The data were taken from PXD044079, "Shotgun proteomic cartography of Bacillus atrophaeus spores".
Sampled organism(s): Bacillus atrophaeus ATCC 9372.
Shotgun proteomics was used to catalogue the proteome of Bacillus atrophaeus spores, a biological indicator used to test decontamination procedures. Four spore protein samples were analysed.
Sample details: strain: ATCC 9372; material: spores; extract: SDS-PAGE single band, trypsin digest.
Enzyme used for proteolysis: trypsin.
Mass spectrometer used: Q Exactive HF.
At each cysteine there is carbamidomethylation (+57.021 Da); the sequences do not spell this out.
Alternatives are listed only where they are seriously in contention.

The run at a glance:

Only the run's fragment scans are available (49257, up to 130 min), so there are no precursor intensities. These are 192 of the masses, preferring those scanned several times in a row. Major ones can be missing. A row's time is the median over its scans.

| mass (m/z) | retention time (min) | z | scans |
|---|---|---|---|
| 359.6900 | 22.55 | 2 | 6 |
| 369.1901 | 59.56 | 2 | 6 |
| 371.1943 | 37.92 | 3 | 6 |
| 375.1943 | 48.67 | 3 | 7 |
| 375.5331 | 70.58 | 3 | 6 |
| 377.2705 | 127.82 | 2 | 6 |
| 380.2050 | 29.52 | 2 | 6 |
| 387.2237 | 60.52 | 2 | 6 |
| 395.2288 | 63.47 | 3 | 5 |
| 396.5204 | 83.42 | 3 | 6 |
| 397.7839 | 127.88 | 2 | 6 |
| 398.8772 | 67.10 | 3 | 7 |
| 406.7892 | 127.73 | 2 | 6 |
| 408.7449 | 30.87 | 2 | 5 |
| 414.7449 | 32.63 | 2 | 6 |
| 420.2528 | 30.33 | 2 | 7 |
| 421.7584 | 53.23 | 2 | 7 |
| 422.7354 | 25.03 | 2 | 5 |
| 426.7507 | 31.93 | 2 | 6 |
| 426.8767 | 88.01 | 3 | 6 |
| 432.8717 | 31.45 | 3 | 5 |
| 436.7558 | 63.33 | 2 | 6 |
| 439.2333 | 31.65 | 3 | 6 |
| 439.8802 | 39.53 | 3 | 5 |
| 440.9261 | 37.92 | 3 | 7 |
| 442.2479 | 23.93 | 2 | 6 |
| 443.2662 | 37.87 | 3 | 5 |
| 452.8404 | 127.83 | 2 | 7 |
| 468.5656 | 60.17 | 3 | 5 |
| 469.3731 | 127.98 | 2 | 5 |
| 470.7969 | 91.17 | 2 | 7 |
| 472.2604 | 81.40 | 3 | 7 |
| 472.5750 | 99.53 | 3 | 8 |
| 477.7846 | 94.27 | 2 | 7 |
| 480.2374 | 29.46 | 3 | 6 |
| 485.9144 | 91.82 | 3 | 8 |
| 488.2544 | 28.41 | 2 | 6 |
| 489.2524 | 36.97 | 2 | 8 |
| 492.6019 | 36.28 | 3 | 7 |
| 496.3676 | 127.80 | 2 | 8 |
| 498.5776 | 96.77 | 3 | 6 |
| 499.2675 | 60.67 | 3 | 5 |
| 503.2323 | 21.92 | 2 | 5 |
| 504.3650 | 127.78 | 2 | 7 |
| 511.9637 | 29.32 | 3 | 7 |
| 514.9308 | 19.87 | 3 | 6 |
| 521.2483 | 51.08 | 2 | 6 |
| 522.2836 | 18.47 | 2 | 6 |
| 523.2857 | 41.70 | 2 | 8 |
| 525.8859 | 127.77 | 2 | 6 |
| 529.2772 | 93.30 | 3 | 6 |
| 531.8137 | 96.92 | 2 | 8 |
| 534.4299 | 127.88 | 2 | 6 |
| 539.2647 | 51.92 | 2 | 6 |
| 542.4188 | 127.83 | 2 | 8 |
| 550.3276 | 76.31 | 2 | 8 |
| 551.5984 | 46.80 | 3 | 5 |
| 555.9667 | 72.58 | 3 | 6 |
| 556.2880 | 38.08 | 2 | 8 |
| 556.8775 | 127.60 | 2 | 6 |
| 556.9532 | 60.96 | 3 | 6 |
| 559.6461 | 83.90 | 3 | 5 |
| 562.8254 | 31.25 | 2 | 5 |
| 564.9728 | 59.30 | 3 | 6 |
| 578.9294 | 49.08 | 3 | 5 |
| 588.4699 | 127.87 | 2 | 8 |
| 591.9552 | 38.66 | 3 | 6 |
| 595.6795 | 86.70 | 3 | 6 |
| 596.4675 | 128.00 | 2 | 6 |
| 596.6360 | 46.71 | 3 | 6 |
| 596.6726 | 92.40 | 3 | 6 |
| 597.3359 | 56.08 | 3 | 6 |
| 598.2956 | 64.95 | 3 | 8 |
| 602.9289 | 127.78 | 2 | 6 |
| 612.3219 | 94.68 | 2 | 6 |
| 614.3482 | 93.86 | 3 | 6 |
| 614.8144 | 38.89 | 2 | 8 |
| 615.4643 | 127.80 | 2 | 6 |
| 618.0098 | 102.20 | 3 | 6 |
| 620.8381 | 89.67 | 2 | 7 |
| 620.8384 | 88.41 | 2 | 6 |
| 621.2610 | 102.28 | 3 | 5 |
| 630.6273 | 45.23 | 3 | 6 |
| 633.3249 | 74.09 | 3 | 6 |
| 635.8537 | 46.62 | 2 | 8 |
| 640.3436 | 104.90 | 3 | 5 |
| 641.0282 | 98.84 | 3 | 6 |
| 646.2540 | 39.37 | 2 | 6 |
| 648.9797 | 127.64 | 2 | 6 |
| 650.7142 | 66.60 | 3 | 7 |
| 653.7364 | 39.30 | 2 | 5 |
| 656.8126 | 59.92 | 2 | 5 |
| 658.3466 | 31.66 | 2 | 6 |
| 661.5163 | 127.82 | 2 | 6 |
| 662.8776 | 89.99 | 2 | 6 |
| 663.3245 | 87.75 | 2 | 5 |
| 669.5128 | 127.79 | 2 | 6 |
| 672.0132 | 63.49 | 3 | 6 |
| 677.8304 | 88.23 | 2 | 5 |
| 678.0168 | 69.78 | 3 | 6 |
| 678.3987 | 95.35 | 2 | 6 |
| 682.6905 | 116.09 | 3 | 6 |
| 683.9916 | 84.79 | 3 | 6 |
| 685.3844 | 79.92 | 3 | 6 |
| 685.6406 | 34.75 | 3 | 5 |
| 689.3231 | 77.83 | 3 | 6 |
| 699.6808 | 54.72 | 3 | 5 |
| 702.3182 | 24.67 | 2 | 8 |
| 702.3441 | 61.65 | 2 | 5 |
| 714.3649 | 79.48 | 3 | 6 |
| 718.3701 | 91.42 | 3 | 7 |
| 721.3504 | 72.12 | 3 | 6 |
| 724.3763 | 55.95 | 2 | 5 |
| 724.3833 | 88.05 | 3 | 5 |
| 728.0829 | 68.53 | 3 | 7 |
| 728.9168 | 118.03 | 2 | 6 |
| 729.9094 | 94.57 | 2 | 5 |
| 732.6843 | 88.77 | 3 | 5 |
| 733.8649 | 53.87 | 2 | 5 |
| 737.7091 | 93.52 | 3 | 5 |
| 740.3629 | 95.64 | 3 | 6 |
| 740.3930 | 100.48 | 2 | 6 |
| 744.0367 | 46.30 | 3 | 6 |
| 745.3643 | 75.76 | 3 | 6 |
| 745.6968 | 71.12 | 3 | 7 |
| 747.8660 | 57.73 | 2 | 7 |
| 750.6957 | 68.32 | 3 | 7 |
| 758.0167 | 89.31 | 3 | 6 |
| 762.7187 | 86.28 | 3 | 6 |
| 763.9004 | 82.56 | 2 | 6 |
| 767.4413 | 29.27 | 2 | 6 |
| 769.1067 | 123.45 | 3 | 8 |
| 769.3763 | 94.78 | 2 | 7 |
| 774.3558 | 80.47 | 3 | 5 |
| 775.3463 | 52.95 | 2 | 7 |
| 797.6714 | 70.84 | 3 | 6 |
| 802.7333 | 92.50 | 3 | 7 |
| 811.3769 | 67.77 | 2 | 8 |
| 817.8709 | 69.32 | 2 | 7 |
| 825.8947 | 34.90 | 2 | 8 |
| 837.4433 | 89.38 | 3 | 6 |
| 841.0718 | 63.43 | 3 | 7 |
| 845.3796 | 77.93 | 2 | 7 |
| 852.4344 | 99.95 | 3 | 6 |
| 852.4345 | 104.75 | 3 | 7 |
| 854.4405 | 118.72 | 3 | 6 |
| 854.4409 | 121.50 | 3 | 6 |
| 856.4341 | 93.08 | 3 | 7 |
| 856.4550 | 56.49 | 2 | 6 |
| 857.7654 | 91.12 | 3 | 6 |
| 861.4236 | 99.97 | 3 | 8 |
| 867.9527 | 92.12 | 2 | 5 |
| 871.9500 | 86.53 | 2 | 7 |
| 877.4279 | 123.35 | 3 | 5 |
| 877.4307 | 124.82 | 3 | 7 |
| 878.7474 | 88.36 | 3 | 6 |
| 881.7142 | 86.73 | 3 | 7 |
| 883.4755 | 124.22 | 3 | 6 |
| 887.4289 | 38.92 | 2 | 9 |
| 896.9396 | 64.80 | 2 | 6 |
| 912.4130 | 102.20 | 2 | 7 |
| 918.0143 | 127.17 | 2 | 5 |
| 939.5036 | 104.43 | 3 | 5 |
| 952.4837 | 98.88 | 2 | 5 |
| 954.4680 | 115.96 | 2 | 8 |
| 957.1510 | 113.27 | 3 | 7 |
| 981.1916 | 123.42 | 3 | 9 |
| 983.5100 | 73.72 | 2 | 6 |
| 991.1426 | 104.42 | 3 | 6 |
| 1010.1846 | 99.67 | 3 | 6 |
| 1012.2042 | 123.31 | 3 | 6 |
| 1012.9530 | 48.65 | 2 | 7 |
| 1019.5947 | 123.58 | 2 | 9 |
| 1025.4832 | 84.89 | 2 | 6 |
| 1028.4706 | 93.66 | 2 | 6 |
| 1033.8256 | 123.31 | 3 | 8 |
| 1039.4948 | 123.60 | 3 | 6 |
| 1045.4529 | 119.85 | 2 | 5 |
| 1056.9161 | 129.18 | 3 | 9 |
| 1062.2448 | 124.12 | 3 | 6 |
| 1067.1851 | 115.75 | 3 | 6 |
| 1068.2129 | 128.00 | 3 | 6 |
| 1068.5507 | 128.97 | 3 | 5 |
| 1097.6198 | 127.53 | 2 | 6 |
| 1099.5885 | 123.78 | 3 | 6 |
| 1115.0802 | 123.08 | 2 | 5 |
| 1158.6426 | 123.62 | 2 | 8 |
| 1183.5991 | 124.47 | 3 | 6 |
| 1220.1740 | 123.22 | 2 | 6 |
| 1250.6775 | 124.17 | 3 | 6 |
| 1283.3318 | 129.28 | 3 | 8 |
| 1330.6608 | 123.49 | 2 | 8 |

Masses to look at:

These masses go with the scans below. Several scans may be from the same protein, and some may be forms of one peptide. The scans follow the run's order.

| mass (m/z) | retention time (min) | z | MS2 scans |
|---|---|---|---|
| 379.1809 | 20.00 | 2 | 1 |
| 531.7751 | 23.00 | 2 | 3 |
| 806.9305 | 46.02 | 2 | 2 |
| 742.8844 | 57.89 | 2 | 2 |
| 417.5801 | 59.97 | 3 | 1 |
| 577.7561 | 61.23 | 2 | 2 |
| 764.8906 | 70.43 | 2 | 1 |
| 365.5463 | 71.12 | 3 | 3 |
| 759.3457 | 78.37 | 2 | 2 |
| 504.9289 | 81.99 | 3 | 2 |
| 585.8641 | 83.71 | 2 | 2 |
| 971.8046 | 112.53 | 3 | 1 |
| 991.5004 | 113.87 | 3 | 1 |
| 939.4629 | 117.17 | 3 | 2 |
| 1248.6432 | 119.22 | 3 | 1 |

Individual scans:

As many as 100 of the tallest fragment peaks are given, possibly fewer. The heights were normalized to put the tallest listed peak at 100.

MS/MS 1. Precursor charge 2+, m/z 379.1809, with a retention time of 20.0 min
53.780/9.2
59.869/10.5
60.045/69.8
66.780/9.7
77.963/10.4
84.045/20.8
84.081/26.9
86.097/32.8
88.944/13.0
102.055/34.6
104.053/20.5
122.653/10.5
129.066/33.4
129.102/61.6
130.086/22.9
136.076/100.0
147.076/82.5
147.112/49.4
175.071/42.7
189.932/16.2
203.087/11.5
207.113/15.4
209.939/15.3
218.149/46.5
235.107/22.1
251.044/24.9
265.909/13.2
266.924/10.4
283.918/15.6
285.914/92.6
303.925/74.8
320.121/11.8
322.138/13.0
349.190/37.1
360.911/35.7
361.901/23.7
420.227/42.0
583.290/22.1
Candidate peptides:
- SSYAMAK, probability 99%
Source protein: NAD-dependent epimerase/dehydratase (BATR1942_02400, A0ABN3Z690)
Assigned peaks: 60.045 -> a1 | 84.081 -> Imm-K-NH3 | 104.053 -> Imm-M | 129.102 -> y1-H2O | 130.086 -> y1-NH3 | 136.076 -> Imm-Y | 147.076 -> a2 | 147.112 -> y1 | 175.071 -> b2 | 203.087 -> AM internal | 207.113 -> YA-CO internal | 218.149 -> y2 | 235.107 -> YA internal | 320.121 -> b3-H2O | 322.138 -> SYA internal | 349.190 -> y3 | 420.227 -> y4 | 583.290 -> y5

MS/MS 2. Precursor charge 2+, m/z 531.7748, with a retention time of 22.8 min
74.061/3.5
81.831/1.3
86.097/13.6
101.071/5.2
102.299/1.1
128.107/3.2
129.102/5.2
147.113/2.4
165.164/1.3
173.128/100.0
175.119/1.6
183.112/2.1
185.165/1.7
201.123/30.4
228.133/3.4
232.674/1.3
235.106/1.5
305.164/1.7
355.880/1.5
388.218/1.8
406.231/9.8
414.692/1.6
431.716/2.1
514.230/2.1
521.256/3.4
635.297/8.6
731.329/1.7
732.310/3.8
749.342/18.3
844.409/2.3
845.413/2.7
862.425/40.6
Candidate peptides:
- TVLNNDGTTK, probability 99%
Source protein: NAD-dependent epimerase/dehydratase (BATR1942_02400, A0ABN3Z690)
Assigned peaks: 74.061 -> a1 | 86.097 -> Imm-L/I | 129.102 -> y1-H2O | 147.113 -> y1 | 173.128 -> a2 | 183.112 -> b2-H2O | 201.123 -> b2 | 228.133 -> LN internal | 388.218 -> y4-H2O | 406.231 -> y4 | 431.716 -> y8 2+ | 521.256 -> y5 | 635.297 -> y6 | 731.329 -> y7-H2O | 732.310 -> y7-NH3 | 749.342 -> y7 | 844.409 -> y8-H2O | 862.425 -> y8

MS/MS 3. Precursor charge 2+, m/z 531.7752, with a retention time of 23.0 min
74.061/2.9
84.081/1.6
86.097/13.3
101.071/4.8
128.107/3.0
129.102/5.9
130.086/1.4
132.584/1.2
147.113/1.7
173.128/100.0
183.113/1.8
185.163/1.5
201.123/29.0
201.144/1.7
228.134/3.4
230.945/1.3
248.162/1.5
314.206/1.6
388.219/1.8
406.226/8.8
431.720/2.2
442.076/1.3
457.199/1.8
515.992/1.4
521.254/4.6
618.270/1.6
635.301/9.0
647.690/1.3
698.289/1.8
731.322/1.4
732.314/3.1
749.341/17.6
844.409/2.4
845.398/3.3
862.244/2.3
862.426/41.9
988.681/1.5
Same precursor as scan 2 and at about the same time. Recurring here: scan 2's b2, y1, y4, y5, y6, y7, y8 and y8 2+.
Candidate peptides:
- TVLNNDGTTK, probability 99%
Source protein: NAD-dependent epimerase/dehydratase (BATR1942_02400, A0ABN3Z690)
Assigned peaks: 74.061 -> a1 | 84.081 -> Imm-K-NH3 | 86.097 -> Imm-L/I | 129.102 -> y1-H2O | 130.086 -> y1-NH3 | 147.113 -> y1 | 173.128 -> a2 | 183.113 -> b2-H2O | 201.123 -> b2 | 228.134 -> LN internal | 248.162 -> y2 | 314.206 -> b3 | 388.219 -> y4-H2O | 406.226 -> y4 | 431.720 -> y8 2+ | 521.254 -> y5 | 618.270 -> y6-NH3 | 635.301 -> y6 | 731.322 -> y7-H2O | 732.314 -> y7-NH3 | 749.341 -> y7 | 844.409 -> y8-H2O | 845.398 -> y8-NH3 | 862.426 -> y8

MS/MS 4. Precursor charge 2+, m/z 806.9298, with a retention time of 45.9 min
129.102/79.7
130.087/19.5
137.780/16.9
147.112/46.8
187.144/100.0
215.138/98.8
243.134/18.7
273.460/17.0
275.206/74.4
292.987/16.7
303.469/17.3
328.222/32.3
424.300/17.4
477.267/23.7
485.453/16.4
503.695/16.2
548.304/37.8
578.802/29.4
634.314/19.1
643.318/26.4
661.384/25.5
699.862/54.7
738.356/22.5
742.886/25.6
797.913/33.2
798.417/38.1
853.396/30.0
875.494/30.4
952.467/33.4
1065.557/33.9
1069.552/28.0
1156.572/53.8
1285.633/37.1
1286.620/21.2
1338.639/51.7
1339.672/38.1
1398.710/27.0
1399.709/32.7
Candidate peptides:
- TLLESGHDVIASDKK, probability 99%
Source protein: NAD-dependent epimerase/dehydratase (BATR1942_02400, A0ABN3Z690)
Assigned peaks: 129.102 -> y1-H2O | 130.087 -> y1-NH3 | 147.112 -> y1 | 187.144 -> a2 | 215.138 -> b2 | 243.134 -> LE internal | 275.206 -> y2 | 328.222 -> b3 | 477.267 -> y4 | 548.304 -> y5 | 578.802 -> y11 2+ | 634.314 -> y12-H2O 2+ | 643.318 -> y12 2+ | 661.384 -> y6 | 699.862 -> y13 2+ | 797.913 -> prec-H2O 2+ | 798.417 -> prec-NH3 2+ | 853.396 -> b8 | 875.494 -> y8 | 952.467 -> b9 | 1065.557 -> b10 | 1069.552 -> y10 | 1285.633 -> y12 | 1338.639 -> b13 | 1398.710 -> y13 | 1399.709 -> y13 13C

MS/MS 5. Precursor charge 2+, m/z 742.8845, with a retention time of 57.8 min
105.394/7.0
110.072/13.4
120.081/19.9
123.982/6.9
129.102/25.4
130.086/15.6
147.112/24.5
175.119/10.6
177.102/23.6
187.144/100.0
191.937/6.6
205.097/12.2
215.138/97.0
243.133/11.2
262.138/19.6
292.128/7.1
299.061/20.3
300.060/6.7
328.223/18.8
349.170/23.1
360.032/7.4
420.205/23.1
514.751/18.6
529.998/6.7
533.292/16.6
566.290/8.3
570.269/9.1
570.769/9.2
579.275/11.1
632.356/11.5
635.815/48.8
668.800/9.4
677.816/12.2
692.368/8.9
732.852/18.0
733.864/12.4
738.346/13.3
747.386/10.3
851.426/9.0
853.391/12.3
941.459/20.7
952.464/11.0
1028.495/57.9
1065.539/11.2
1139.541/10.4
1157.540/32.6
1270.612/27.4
Relative to scan 4, this peptide measures about 128.09 Da lighter. Recurring here: scan 4's b2, b3, b8, b9, b10 and y1. Shifted by that mass: scan 4's y4 to 349.170 (y3 here), y5 to 420.205 (y4 here), y6 to 533.292 (y5 here), y8 to 747.386 (y7 here), y10 to 941.459 (y9 here).
Candidate peptides:
- TLLESGHDVIASDK, probability 99%
Source protein: NAD-dependent epimerase/dehydratase (BATR1942_02400, A0ABN3Z690)
Assigned peaks: 110.072 -> Imm-H | 129.102 -> y1-H2O | 130.086 -> y1-NH3 | 147.112 -> y1 | 187.144 -> a2 | 215.138 -> b2 | 243.133 -> LE internal | 262.138 -> y2 | 328.223 -> b3 | 349.170 -> y3 | 420.205 -> y4 | 514.751 -> y10 2+ | 533.292 -> y5 | 570.269 -> y11-H2O 2+ | 570.769 -> y11-NH3 2+ | 579.275 -> y11 2+ | 632.356 -> y6 | 635.815 -> y12 2+ | 692.368 -> y13 2+ | 733.864 -> prec-H2O 2+ | 747.386 -> y7 | 853.391 -> b8 | 941.459 -> y9 | 952.464 -> b9 | 1028.495 -> y10 | 1065.539 -> b10 | 1139.541 -> y11-H2O | 1157.540 -> y11 | 1270.612 -> y12

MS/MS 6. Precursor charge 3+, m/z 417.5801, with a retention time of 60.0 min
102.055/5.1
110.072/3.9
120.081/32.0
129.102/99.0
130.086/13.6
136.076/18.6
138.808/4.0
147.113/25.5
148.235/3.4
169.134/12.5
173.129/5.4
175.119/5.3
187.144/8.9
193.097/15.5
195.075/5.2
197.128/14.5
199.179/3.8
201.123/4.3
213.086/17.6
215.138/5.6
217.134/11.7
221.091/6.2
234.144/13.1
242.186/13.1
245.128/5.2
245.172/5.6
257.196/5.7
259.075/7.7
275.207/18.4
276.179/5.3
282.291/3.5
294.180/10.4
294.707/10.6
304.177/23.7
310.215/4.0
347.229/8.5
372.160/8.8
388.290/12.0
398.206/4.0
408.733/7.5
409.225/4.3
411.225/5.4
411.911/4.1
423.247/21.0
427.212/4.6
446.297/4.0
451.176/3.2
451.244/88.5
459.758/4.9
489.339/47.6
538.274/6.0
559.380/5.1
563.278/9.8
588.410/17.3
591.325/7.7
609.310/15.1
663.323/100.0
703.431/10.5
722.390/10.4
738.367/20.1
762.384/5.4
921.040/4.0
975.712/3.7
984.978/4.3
Candidate peptides:
- RFFPDVTLKK, probability 99%
Source protein: NAD-dependent epimerase/dehydratase (BATR1942_02400, A0ABN3Z690)
Assigned peaks: 120.081 -> Imm-F | 129.102 -> y1-H2O | 130.086 -> y1-NH3 | 147.113 -> y1 | 173.129 -> VT-CO internal | 187.144 -> TL-CO internal | 197.128 -> TL-H2O internal | 201.123 -> VT internal | 213.086 -> PD internal | 215.138 -> TL internal | 217.134 -> FP-CO internal | 242.186 -> LK internal | 245.128 -> FP internal | 245.172 -> y4 2+ | 257.196 -> y2-H2O | 275.207 -> y2 | 276.179 -> a2 | 294.707 -> y5 2+ | 304.177 -> b2 | 388.290 -> y3 | 423.247 -> a3 | 451.244 -> b3 | 489.339 -> y4 | 588.410 -> y5 | 663.323 -> b5 | 703.431 -> y6 | 762.384 -> b6

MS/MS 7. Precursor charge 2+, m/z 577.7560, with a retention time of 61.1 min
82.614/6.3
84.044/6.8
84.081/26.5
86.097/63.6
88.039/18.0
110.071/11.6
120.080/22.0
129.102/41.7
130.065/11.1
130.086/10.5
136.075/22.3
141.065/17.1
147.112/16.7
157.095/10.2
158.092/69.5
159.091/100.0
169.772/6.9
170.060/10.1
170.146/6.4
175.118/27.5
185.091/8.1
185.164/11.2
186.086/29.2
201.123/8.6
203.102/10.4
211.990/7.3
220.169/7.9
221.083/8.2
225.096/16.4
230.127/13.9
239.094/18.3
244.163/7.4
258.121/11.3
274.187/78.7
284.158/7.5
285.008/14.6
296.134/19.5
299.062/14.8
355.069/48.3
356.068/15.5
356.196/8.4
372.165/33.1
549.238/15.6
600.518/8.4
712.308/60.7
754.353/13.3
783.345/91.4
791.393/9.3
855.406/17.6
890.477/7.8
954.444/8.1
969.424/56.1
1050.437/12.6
Candidate peptides:
- NAWAYCDVR, probability 99%
Source protein: NAD-dependent epimerase/dehydratase (BATR1942_02400, A0ABN3Z690)
Assigned peaks: 88.039 -> Imm-D | 136.075 -> Imm-Y | 158.092 -> a2 | 159.091 -> Imm-W | 175.118 -> y1 | 186.086 -> b2 | 230.127 -> AW-CO internal | 258.121 -> AW internal | 274.187 -> y2 | 372.165 -> b3 | 549.238 -> y4 | 712.308 -> y5 | 783.345 -> y6 | 969.424 -> y7

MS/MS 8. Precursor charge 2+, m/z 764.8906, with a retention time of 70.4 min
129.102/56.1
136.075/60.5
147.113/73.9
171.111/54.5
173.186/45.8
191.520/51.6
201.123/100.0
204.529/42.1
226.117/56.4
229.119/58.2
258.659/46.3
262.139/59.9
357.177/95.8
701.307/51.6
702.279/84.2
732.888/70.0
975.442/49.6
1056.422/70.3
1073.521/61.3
Candidate peptides:
- DIQVHETLM[Oxidation]AIDK, probability 90%
Source protein: NAD-dependent epimerase/dehydratase (BATR1942_02400, A0ABN3Z690)
Assigned peaks: 129.102 -> y1-H2O | 147.113 -> y1 | 201.123 -> a2 | 229.119 -> b2 | 262.139 -> y2 | 357.177 -> b3 | 732.888 -> prec-CH4SO 2+ | 1073.521 -> y9

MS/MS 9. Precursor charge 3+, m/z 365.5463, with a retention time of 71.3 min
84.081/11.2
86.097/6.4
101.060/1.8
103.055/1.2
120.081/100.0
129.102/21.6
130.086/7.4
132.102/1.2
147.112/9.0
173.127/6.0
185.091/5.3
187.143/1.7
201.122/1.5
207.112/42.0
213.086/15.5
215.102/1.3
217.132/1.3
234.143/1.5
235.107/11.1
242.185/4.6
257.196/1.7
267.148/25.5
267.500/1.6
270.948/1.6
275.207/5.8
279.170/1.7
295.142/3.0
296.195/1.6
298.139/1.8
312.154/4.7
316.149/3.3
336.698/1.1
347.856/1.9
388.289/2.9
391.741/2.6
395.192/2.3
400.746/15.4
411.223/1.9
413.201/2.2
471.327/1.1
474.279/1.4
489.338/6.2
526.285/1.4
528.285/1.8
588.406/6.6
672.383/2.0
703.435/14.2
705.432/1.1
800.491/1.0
Relative to scan 6, the neutral mass is about 156.10 Da lighter. Recurring here: scan 6's y1, y2, y3, y4, y5 and y6. Shifted by that mass: that scan's b3 to 295.142 (b2 here).
Candidate peptides:
- FFPDVTLKK, probability 99%
Source protein: NAD-dependent epimerase/dehydratase (BATR1942_02400, A0ABN3Z690)
Assigned peaks: 84.081 -> Imm-K-NH3 | 86.097 -> Imm-L/I | 120.081 -> Imm-F | 129.102 -> y1-H2O | 130.086 -> y1-NH3 | 147.112 -> y1 | 173.127 -> VT-CO internal | 185.091 -> PD-CO internal | 201.122 -> VT internal | 213.086 -> PD internal | 215.102 -> DV internal | 242.185 -> LK internal | 257.196 -> y2-H2O | 267.148 -> a2 | 267.500 -> y7 3+ | 275.207 -> y2 | 295.142 -> b2 | 298.139 -> DVT-H2O internal | 312.154 -> PDV internal | 316.149 -> DVT internal | 388.289 -> y3 | 391.741 -> y7-H2O 2+ | 400.746 -> y7 2+ | 413.201 -> PDVT internal | 471.327 -> y4-H2O | 474.279 -> y8 2+ | 489.338 -> y4 | 526.285 -> PDVTL internal | 588.406 -> y5 | 703.435 -> y6 | 800.491 -> y7

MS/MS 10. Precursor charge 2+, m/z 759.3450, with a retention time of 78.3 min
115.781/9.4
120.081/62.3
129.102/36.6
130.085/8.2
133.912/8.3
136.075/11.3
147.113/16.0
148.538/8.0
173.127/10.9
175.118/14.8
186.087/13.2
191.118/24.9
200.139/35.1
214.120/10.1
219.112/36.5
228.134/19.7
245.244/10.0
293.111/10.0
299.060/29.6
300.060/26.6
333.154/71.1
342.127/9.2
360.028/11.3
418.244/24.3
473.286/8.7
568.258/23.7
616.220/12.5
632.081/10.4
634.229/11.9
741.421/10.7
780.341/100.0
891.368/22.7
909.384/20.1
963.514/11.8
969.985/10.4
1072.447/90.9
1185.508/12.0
Candidate peptides:
- FANIYEPDEYEK, probability 99%
Source protein: NAD-dependent epimerase/dehydratase (BATR1942_02400, A0ABN3Z690)
Assigned peaks: 120.081 -> Imm-F | 129.102 -> y1-H2O | 130.085 -> y1-NH3 | 136.075 -> Imm-Y | 147.113 -> y1 | 186.087 -> AN internal | 191.118 -> a2 | 200.139 -> NI-CO internal | 219.112 -> b2 | 228.134 -> NI internal | 293.111 -> YE internal | 333.154 -> b3 | 342.127 -> EPD internal | 568.258 -> y4 | 634.229 -> PDEYE internal | 780.341 -> y6 | 891.368 -> y7-H2O | 909.384 -> y7 | 1072.447 -> y8 | 1185.508 -> y9

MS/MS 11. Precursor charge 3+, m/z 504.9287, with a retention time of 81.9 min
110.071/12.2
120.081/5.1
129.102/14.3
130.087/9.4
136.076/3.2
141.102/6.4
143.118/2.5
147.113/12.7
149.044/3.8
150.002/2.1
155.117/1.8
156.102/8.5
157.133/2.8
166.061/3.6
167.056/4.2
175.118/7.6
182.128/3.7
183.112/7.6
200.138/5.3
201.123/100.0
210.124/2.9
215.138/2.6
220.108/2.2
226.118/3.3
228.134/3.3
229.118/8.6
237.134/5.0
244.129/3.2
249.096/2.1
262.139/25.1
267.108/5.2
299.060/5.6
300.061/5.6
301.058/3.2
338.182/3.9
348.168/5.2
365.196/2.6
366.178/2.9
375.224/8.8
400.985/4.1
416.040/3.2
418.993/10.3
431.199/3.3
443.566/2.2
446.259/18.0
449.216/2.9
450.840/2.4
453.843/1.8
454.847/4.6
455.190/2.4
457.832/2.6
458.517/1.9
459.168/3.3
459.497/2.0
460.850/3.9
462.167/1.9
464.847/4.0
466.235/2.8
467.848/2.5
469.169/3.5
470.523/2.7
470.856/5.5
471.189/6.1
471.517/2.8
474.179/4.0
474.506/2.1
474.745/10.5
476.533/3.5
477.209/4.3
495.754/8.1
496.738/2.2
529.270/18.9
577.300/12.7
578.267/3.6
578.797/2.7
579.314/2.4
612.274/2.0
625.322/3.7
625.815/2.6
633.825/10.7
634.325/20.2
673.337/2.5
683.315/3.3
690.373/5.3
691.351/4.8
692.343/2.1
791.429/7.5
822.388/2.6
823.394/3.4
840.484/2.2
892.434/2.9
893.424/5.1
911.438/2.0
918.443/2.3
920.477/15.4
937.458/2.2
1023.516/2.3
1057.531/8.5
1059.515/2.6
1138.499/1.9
Against scan 8, this peptide measures about 16.00 Da lighter. Recurring here: that scan's b2, y1 and y2. Moved by the same mass: scan 8's y9 to 1057.531.
Candidate peptides:
- DIQVHETLMAIDK, probability 99%
Source protein: NAD-dependent epimerase/dehydratase (BATR1942_02400, A0ABN3Z690)
Assigned peaks: 110.071 -> Imm-H | 129.102 -> y1-H2O | 130.087 -> y1-NH3 | 147.113 -> y1 | 200.138 -> QV-CO internal | 201.123 -> a2 | 215.138 -> TL internal | 228.134 -> QV internal | 229.118 -> b2 | 237.134 -> VH internal | 244.129 -> y2-H2O | 249.096 -> HE-H2O internal | 262.139 -> y2 | 267.108 -> HE internal | 348.168 -> VHE-H2O internal | 366.178 -> VHE internal | 375.224 -> y3 | 446.259 -> y4 | 529.270 -> y9 2+ | 577.300 -> y5 | 578.797 -> y10 2+ | 633.825 -> y11-H2O 2+ | 634.325 -> y11-NH3 2+ | 791.429 -> y7 | 823.394 -> b7 | 920.477 -> y8 | 1057.531 -> y9

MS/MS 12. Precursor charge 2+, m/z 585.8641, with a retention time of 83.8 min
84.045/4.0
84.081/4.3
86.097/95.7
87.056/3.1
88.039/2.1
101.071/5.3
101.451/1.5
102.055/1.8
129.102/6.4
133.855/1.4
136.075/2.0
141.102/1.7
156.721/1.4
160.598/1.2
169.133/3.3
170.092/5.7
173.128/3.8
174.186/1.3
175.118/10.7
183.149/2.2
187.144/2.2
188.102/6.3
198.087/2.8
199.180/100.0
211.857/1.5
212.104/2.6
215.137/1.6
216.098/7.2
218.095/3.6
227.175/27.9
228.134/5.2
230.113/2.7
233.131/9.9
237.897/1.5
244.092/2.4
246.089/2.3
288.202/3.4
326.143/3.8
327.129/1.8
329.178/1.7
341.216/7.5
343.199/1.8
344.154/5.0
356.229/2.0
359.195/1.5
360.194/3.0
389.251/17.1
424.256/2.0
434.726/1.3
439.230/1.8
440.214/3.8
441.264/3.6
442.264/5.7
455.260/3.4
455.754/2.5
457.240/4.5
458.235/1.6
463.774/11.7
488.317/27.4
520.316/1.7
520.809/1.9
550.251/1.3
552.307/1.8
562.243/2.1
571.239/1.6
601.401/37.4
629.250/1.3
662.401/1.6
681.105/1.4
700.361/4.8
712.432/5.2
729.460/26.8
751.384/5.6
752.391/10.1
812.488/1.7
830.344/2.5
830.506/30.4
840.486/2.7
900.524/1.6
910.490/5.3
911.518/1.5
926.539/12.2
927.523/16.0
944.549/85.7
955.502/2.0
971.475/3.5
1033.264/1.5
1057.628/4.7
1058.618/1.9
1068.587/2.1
Candidate peptides:
- LINTQIVTLR, probability 99%
Source protein: NAD-dependent epimerase/dehydratase (BATR1942_02400, A0ABN3Z690)
Assigned peaks: 84.045 -> Imm-Q-NH3 | 86.097 -> Imm-L/I | 87.056 -> Imm-N | 101.071 -> Imm-Q | 175.118 -> y1 | 187.144 -> TL-CO internal | 188.102 -> NT-CO internal | 198.087 -> NT-H2O internal | 199.180 -> a2 | 215.137 -> TL internal | 216.098 -> NT internal | 227.175 -> b2 | 228.134 -> IN internal | 230.113 -> TQ internal | 288.202 -> y2 | 326.143 -> NTQ-H2O internal | 329.178 -> INT internal | 341.216 -> b3 | 343.199 -> TQI internal | 344.154 -> NTQ internal | 356.229 -> y6-H2O 2+ | 389.251 -> y3 | 424.256 -> b4-H2O | 442.264 -> b4 | 457.240 -> INTQ internal | 463.774 -> y8-H2O 2+ | 488.317 -> y4 | 520.316 -> y9-H2O 2+ | 520.809 -> y9-NH3 2+ | 552.307 -> b5-H2O | 601.401 -> y5 | 712.432 -> y6-NH3 | 729.460 -> y6 | 812.488 -> y7-H2O | 830.506 -> y7 | 926.539 -> y8-H2O | 927.523 -> y8-NH3 | 944.549 -> y8 | 1057.628 -> y9

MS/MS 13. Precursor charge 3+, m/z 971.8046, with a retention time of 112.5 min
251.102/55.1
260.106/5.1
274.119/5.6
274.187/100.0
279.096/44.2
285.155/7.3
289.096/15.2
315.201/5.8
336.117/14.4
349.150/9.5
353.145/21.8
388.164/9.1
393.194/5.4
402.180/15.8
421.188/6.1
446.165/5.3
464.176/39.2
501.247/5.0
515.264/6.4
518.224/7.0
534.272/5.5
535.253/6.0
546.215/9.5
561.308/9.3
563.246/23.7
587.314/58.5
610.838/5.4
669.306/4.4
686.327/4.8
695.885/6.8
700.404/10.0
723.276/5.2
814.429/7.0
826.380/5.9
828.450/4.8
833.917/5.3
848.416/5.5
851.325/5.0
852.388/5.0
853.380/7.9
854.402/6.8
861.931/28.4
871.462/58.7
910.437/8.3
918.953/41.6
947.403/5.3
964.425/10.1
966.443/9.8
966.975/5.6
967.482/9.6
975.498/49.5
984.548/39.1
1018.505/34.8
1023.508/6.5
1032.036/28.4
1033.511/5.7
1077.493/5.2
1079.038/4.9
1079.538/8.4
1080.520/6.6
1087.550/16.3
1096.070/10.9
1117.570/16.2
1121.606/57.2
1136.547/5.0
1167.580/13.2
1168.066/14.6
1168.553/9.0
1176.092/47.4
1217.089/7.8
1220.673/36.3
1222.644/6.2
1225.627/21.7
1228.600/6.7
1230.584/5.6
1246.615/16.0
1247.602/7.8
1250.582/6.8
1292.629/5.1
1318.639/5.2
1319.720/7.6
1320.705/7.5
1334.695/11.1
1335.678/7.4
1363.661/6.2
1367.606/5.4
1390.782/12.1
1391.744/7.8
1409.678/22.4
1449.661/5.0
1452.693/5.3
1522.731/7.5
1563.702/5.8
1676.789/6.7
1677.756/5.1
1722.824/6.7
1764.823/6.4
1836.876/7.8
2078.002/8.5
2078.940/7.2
Candidate peptides:
- DYGQVCQLLNGCDAVVHLGNIPTDVR, probability 99%
Source protein: NAD-dependent epimerase/dehydratase (BATR1942_02400, A0ABN3Z690)
Assigned peaks: 251.102 -> a2 | 260.106 -> VC internal | 274.187 -> y2 | 279.096 -> b2 | 285.155 -> y5-H2O 2+ | 289.096 -> CQ internal | 336.117 -> b3 | 349.150 -> YGQ internal | 388.164 -> QVC internal | 402.180 -> CQL internal | 446.165 -> b4-H2O | 464.176 -> b4 | 501.247 -> VCQL internal | 515.264 -> CQLL internal | 535.253 -> a5 | 546.215 -> b5-NH3 | 561.308 -> y10 2+ | 563.246 -> b5 | 587.314 -> y5 | 610.838 -> y11 2+ | 695.885 -> y13 2+ | 700.404 -> y6 | 723.276 -> b6 | 814.429 -> y7 | 851.325 -> b7 | 861.931 -> y16 2+ | 871.462 -> y8 | 910.437 -> y17-NH3 2+ | 918.953 -> y17 2+ | 947.403 -> b8-NH3 | 964.425 -> b8 | 966.975 -> y18-NH3 2+ | 967.482 -> y18-NH3 2+ 13C | 975.498 -> y18 2+ | 984.548 -> y9 | 1023.508 -> y19-NH3 2+ | 1032.036 -> y19 2+ | 1077.493 -> b9 | 1087.550 -> y20-NH3 2+ | 1096.070 -> y20 2+ | 1121.606 -> y10 | 1167.580 -> y21-NH3 2+ | 1176.092 -> y21 2+ | 1217.089 -> y22-NH3 2+ | 1220.673 -> y11 | 1225.627 -> y22 2+ | 1319.720 -> y12 | 1390.782 -> y13 | 1836.876 -> y17

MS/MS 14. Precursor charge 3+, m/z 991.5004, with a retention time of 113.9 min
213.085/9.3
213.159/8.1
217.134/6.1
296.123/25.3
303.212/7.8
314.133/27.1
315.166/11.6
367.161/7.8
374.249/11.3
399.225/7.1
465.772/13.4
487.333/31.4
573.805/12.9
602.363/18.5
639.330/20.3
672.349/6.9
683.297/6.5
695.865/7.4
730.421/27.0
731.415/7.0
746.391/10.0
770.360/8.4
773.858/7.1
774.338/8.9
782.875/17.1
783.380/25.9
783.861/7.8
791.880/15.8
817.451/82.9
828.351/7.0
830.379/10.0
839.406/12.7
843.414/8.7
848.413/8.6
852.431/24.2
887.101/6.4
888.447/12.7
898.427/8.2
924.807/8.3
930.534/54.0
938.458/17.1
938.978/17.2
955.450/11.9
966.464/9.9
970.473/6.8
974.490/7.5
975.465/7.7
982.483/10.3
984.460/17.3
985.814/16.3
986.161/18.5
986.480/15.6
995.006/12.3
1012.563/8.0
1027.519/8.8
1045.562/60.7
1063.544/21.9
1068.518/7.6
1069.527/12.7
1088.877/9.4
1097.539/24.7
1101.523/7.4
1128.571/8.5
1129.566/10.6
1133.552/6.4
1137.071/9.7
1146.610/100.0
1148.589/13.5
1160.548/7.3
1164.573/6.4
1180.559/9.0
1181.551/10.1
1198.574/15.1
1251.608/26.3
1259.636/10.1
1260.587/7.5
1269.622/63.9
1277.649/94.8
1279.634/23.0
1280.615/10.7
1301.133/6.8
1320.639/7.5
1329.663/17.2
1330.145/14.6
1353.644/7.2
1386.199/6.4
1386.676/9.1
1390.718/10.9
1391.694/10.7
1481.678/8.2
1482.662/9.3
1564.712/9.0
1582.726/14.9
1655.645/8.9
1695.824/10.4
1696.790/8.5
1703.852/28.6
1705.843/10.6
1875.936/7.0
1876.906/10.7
Candidate peptides:
- SNLGNDVFHITAPDTIMTDLSQDLAKR, probability 99%
Source protein: NAD-dependent epimerase/dehydratase (BATR1942_02400, A0ABN3Z690)
Assigned peaks: 213.085 -> PD internal | 296.123 -> PDT-H2O internal | 303.212 -> y2 | 314.133 -> PDT internal | 315.166 -> b3 | 374.249 -> y3 | 465.772 -> y8 2+ | 487.333 -> y4 | 573.805 -> y10 2+ | 602.363 -> y5 | 639.330 -> y11 2+ | 683.297 -> b7-NH3 | 695.865 -> y12 2+ | 730.421 -> y6 | 746.391 -> y13 2+ | 782.875 -> b15-H2O 2+ | 783.380 -> b15-NH3 2+ | 791.880 -> b15 2+ | 817.451 -> y7 | 830.379 -> b8-NH3 | 839.406 -> b16-H2O 2+ | 843.414 -> y15-H2O 2+ | 848.413 -> b16 2+ | 852.431 -> y15 2+ | 930.534 -> y8 | 938.458 -> y17 2+ | 955.450 -> b18-H2O 2+ | 984.460 -> b9 | 985.814 -> prec-NH3 3+ | 995.006 -> y18 2+ | 1045.562 -> y9 | 1063.544 -> y19 2+ | 1069.527 -> b20-H2O 2+ | 1097.539 -> b10 | 1128.571 -> y20-NH3 2+ | 1129.566 -> y10-NH3 | 1137.071 -> y20 2+ | 1146.610 -> y10 | 1180.559 -> b11-H2O | 1181.551 -> b11-NH3 | 1198.574 -> b11 | 1251.608 -> b12-H2O | 1259.636 -> y11-H2O | 1269.622 -> b12 | 1277.649 -> y11 | 1301.133 -> y23 2+ | 1320.639 -> y24-H2O 2+ | 1329.663 -> y24 2+ | 1386.199 -> y25 2+ | 1390.718 -> y12 | 1481.678 -> b14 | 1564.712 -> b15-H2O | 1582.726 -> b15 | 1695.824 -> b16 | 1703.852 -> y15 | 1875.936 -> y17

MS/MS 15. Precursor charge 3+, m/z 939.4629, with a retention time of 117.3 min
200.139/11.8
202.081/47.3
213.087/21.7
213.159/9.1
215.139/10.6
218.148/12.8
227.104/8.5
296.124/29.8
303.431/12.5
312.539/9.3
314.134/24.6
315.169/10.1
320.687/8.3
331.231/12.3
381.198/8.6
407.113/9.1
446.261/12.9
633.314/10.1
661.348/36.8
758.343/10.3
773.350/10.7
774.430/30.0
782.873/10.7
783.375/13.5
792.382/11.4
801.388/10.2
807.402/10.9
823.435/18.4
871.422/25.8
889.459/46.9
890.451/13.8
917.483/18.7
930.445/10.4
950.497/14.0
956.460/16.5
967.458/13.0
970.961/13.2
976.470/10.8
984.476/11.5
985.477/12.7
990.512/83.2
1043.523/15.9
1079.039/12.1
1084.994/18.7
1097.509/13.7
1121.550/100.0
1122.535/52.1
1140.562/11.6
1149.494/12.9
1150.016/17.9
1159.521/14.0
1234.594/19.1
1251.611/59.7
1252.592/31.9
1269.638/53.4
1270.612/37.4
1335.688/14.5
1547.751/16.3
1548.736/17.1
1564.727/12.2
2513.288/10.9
Compared with scan 14, this peptide measures about 156.11 Da lighter. Recurring here: that scan's b3 and b12. Moved by the same mass: that scan's y5 to 446.261 (y4 here), y7 to 661.348 (y6 here), y8 to 774.430 (y7 here), y9 to 889.459 (y8 here), y10 to 990.512 (y9 here).
Candidate peptides:
- SNLGNDVFHITAPDTIMTDLSQDLAK, probability 90%
Source protein: NAD-dependent epimerase/dehydratase (BATR1942_02400, A0ABN3Z690)
Assigned peaks: 200.139 -> y2-H2O | 202.081 -> b2 | 213.087 -> PD internal | 215.139 -> IT internal | 218.148 -> y2 | 296.124 -> PDT-H2O internal | 314.134 -> PDT internal | 315.169 -> b3 | 331.231 -> y3 | 446.261 -> y4 | 661.348 -> y6 | 774.430 -> y7 | 782.873 -> b15-H2O 2+ | 783.375 -> b15-NH3 2+ | 801.388 -> y15-NH3 2+ | 889.459 -> y8 | 990.512 -> y9 | 1121.550 -> y10 | 1234.594 -> b23-H2O 2+ | 1251.611 -> y23 2+ | 1252.592 -> b12-NH3 | 1269.638 -> b12 | 1335.688 -> y12 | 1547.751 -> y14 | 1564.727 -> b15-H2O

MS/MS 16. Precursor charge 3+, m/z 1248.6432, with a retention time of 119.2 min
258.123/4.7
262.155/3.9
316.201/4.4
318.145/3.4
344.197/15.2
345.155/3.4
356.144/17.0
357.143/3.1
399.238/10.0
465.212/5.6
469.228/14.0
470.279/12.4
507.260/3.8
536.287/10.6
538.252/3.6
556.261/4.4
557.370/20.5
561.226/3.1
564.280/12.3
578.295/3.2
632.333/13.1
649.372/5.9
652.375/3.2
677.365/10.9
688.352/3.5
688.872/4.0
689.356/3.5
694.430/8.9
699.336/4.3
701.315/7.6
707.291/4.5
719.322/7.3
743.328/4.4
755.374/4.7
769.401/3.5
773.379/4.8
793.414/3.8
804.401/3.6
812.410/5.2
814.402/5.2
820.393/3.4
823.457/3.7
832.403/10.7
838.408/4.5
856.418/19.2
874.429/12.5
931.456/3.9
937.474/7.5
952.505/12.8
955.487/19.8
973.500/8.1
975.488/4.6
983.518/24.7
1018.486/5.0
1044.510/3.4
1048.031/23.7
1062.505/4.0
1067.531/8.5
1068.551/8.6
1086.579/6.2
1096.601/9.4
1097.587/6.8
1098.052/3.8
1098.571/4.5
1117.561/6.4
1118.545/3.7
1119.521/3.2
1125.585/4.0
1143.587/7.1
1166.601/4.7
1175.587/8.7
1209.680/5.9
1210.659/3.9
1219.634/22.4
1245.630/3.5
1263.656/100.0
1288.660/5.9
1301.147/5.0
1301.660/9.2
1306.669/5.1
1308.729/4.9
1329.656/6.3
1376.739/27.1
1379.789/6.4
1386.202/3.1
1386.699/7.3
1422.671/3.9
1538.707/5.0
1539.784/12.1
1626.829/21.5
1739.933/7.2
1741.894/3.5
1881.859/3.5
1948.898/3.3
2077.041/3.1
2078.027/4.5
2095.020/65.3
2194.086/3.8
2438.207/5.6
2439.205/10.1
Candidate peptides:
- LVWASSETVLGYPFVPEELSYLPVDEEHPTIVK, probability 99%
Source protein: NAD-dependent epimerase/dehydratase (BATR1942_02400, A0ABN3Z690)
Assigned peaks: 258.123 -> WA internal | 318.145 -> GYP internal | 344.197 -> PFV internal | 345.155 -> WAS internal | 356.144 -> PEE internal | 399.238 -> b3 | 465.212 -> GYPF internal | 469.228 -> PEEL internal | 470.279 -> b4 | 507.260 -> YPFV internal | 556.261 -> PEELS internal | 557.370 -> y5 | 632.333 -> y11 2+ | 688.872 -> y12 2+ | 694.430 -> y6 | 699.336 -> PFVPEE internal | 719.322 -> PEELSY internal | 755.374 -> b7-H2O | 773.379 -> b7 | 823.457 -> y7 | 856.418 -> b8-H2O | 874.429 -> b8 | 952.505 -> y8 | 955.487 -> b9-H2O | 973.500 -> b9 | 1048.031 -> y18 2+ | 1067.531 -> y9 | 1068.551 -> b10-H2O | 1086.579 -> b10 | 1097.587 -> y19 2+ | 1125.585 -> b11-H2O | 1143.587 -> b11 | 1166.601 -> y10 | 1219.634 -> y21 2+ | 1245.630 -> y11-H2O | 1263.656 -> y11 | 1288.660 -> b12-H2O | 1301.147 -> y22 2+ | 1306.669 -> b12 | 1329.656 -> y23 2+ | 1376.739 -> y12 | 1386.202 -> y24 2+ | 1386.699 -> y24 2+ 13C | 1539.784 -> y13 | 1626.829 -> y14 | 1739.933 -> y15 | 2077.041 -> y18-H2O | 2078.027 -> y18-NH3 | 2095.020 -> y18 | 2194.086 -> y19 | 2438.207 -> y21 | 2439.205 -> y21 13C
Probable second peptide in the scan: AVSADHLVGASDEGIQQMAESGTIAVLLPGTTFYLGK (3+, m/z 1249.64): 793.414 -> b8 | 983.518 -> y9 | 1096.601 -> y10 | 1209.680 -> y11 | 1379.789 -> y13

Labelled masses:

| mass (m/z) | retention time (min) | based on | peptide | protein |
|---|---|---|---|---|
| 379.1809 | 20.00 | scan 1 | SSYAMAK | NAD-dependent epimerase/dehydratase (A0ABN3Z690) |
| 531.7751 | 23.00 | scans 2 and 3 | TVLNNDGTTK | NAD-dependent epimerase/dehydratase (A0ABN3Z690) |
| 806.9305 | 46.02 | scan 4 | TLLESGHDVIASDKK | NAD-dependent epimerase/dehydratase (A0ABN3Z690) |
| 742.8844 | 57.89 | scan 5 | TLLESGHDVIASDK | NAD-dependent epimerase/dehydratase (A0ABN3Z690) |
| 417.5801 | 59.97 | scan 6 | RFFPDVTLKK | NAD-dependent epimerase/dehydratase (A0ABN3Z690) |
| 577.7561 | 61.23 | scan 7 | NAWAYCDVR | NAD-dependent epimerase/dehydratase (A0ABN3Z690) |
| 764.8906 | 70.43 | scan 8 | DIQVHETLM[Oxidation]AIDK | NAD-dependent epimerase/dehydratase (A0ABN3Z690) |
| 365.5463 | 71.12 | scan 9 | FFPDVTLKK | NAD-dependent epimerase/dehydratase (A0ABN3Z690) |
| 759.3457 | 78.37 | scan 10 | FANIYEPDEYEK | NAD-dependent epimerase/dehydratase (A0ABN3Z690) |
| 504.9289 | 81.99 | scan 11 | DIQVHETLMAIDK | NAD-dependent epimerase/dehydratase (A0ABN3Z690) |
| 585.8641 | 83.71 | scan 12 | LINTQIVTLR | NAD-dependent epimerase/dehydratase (A0ABN3Z690) |
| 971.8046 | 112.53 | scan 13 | DYGQVCQLLNGCDAVVHLGNIPTDVR | NAD-dependent epimerase/dehydratase (A0ABN3Z690) |
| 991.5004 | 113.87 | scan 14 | SNLGNDVFHITAPDTIMTDLSQDLAKR | NAD-dependent epimerase/dehydratase (A0ABN3Z690) |
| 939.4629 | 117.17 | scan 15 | SNLGNDVFHITAPDTIMTDLSQDLAK | NAD-dependent epimerase/dehydratase (A0ABN3Z690) |
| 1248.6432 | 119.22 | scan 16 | LVWASSETVLGYPFVPEELSYLPVDEEHPTIVK | NAD-dependent epimerase/dehydratase (A0ABN3Z690) |

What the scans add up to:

- Scans 1, 2, 3, 4, 5, 6, 7, 8, 9, 10, 11, 12, 13, 14, 15 and 16: 14 peptides of NAD-dependent epimerase/dehydratase (BATR1942_02400, A0ABN3Z690). These scans cover residues 42-56, 73-98, 127-166, 179-200, 217-225, 238-286 and 301-310 of its 324 residues.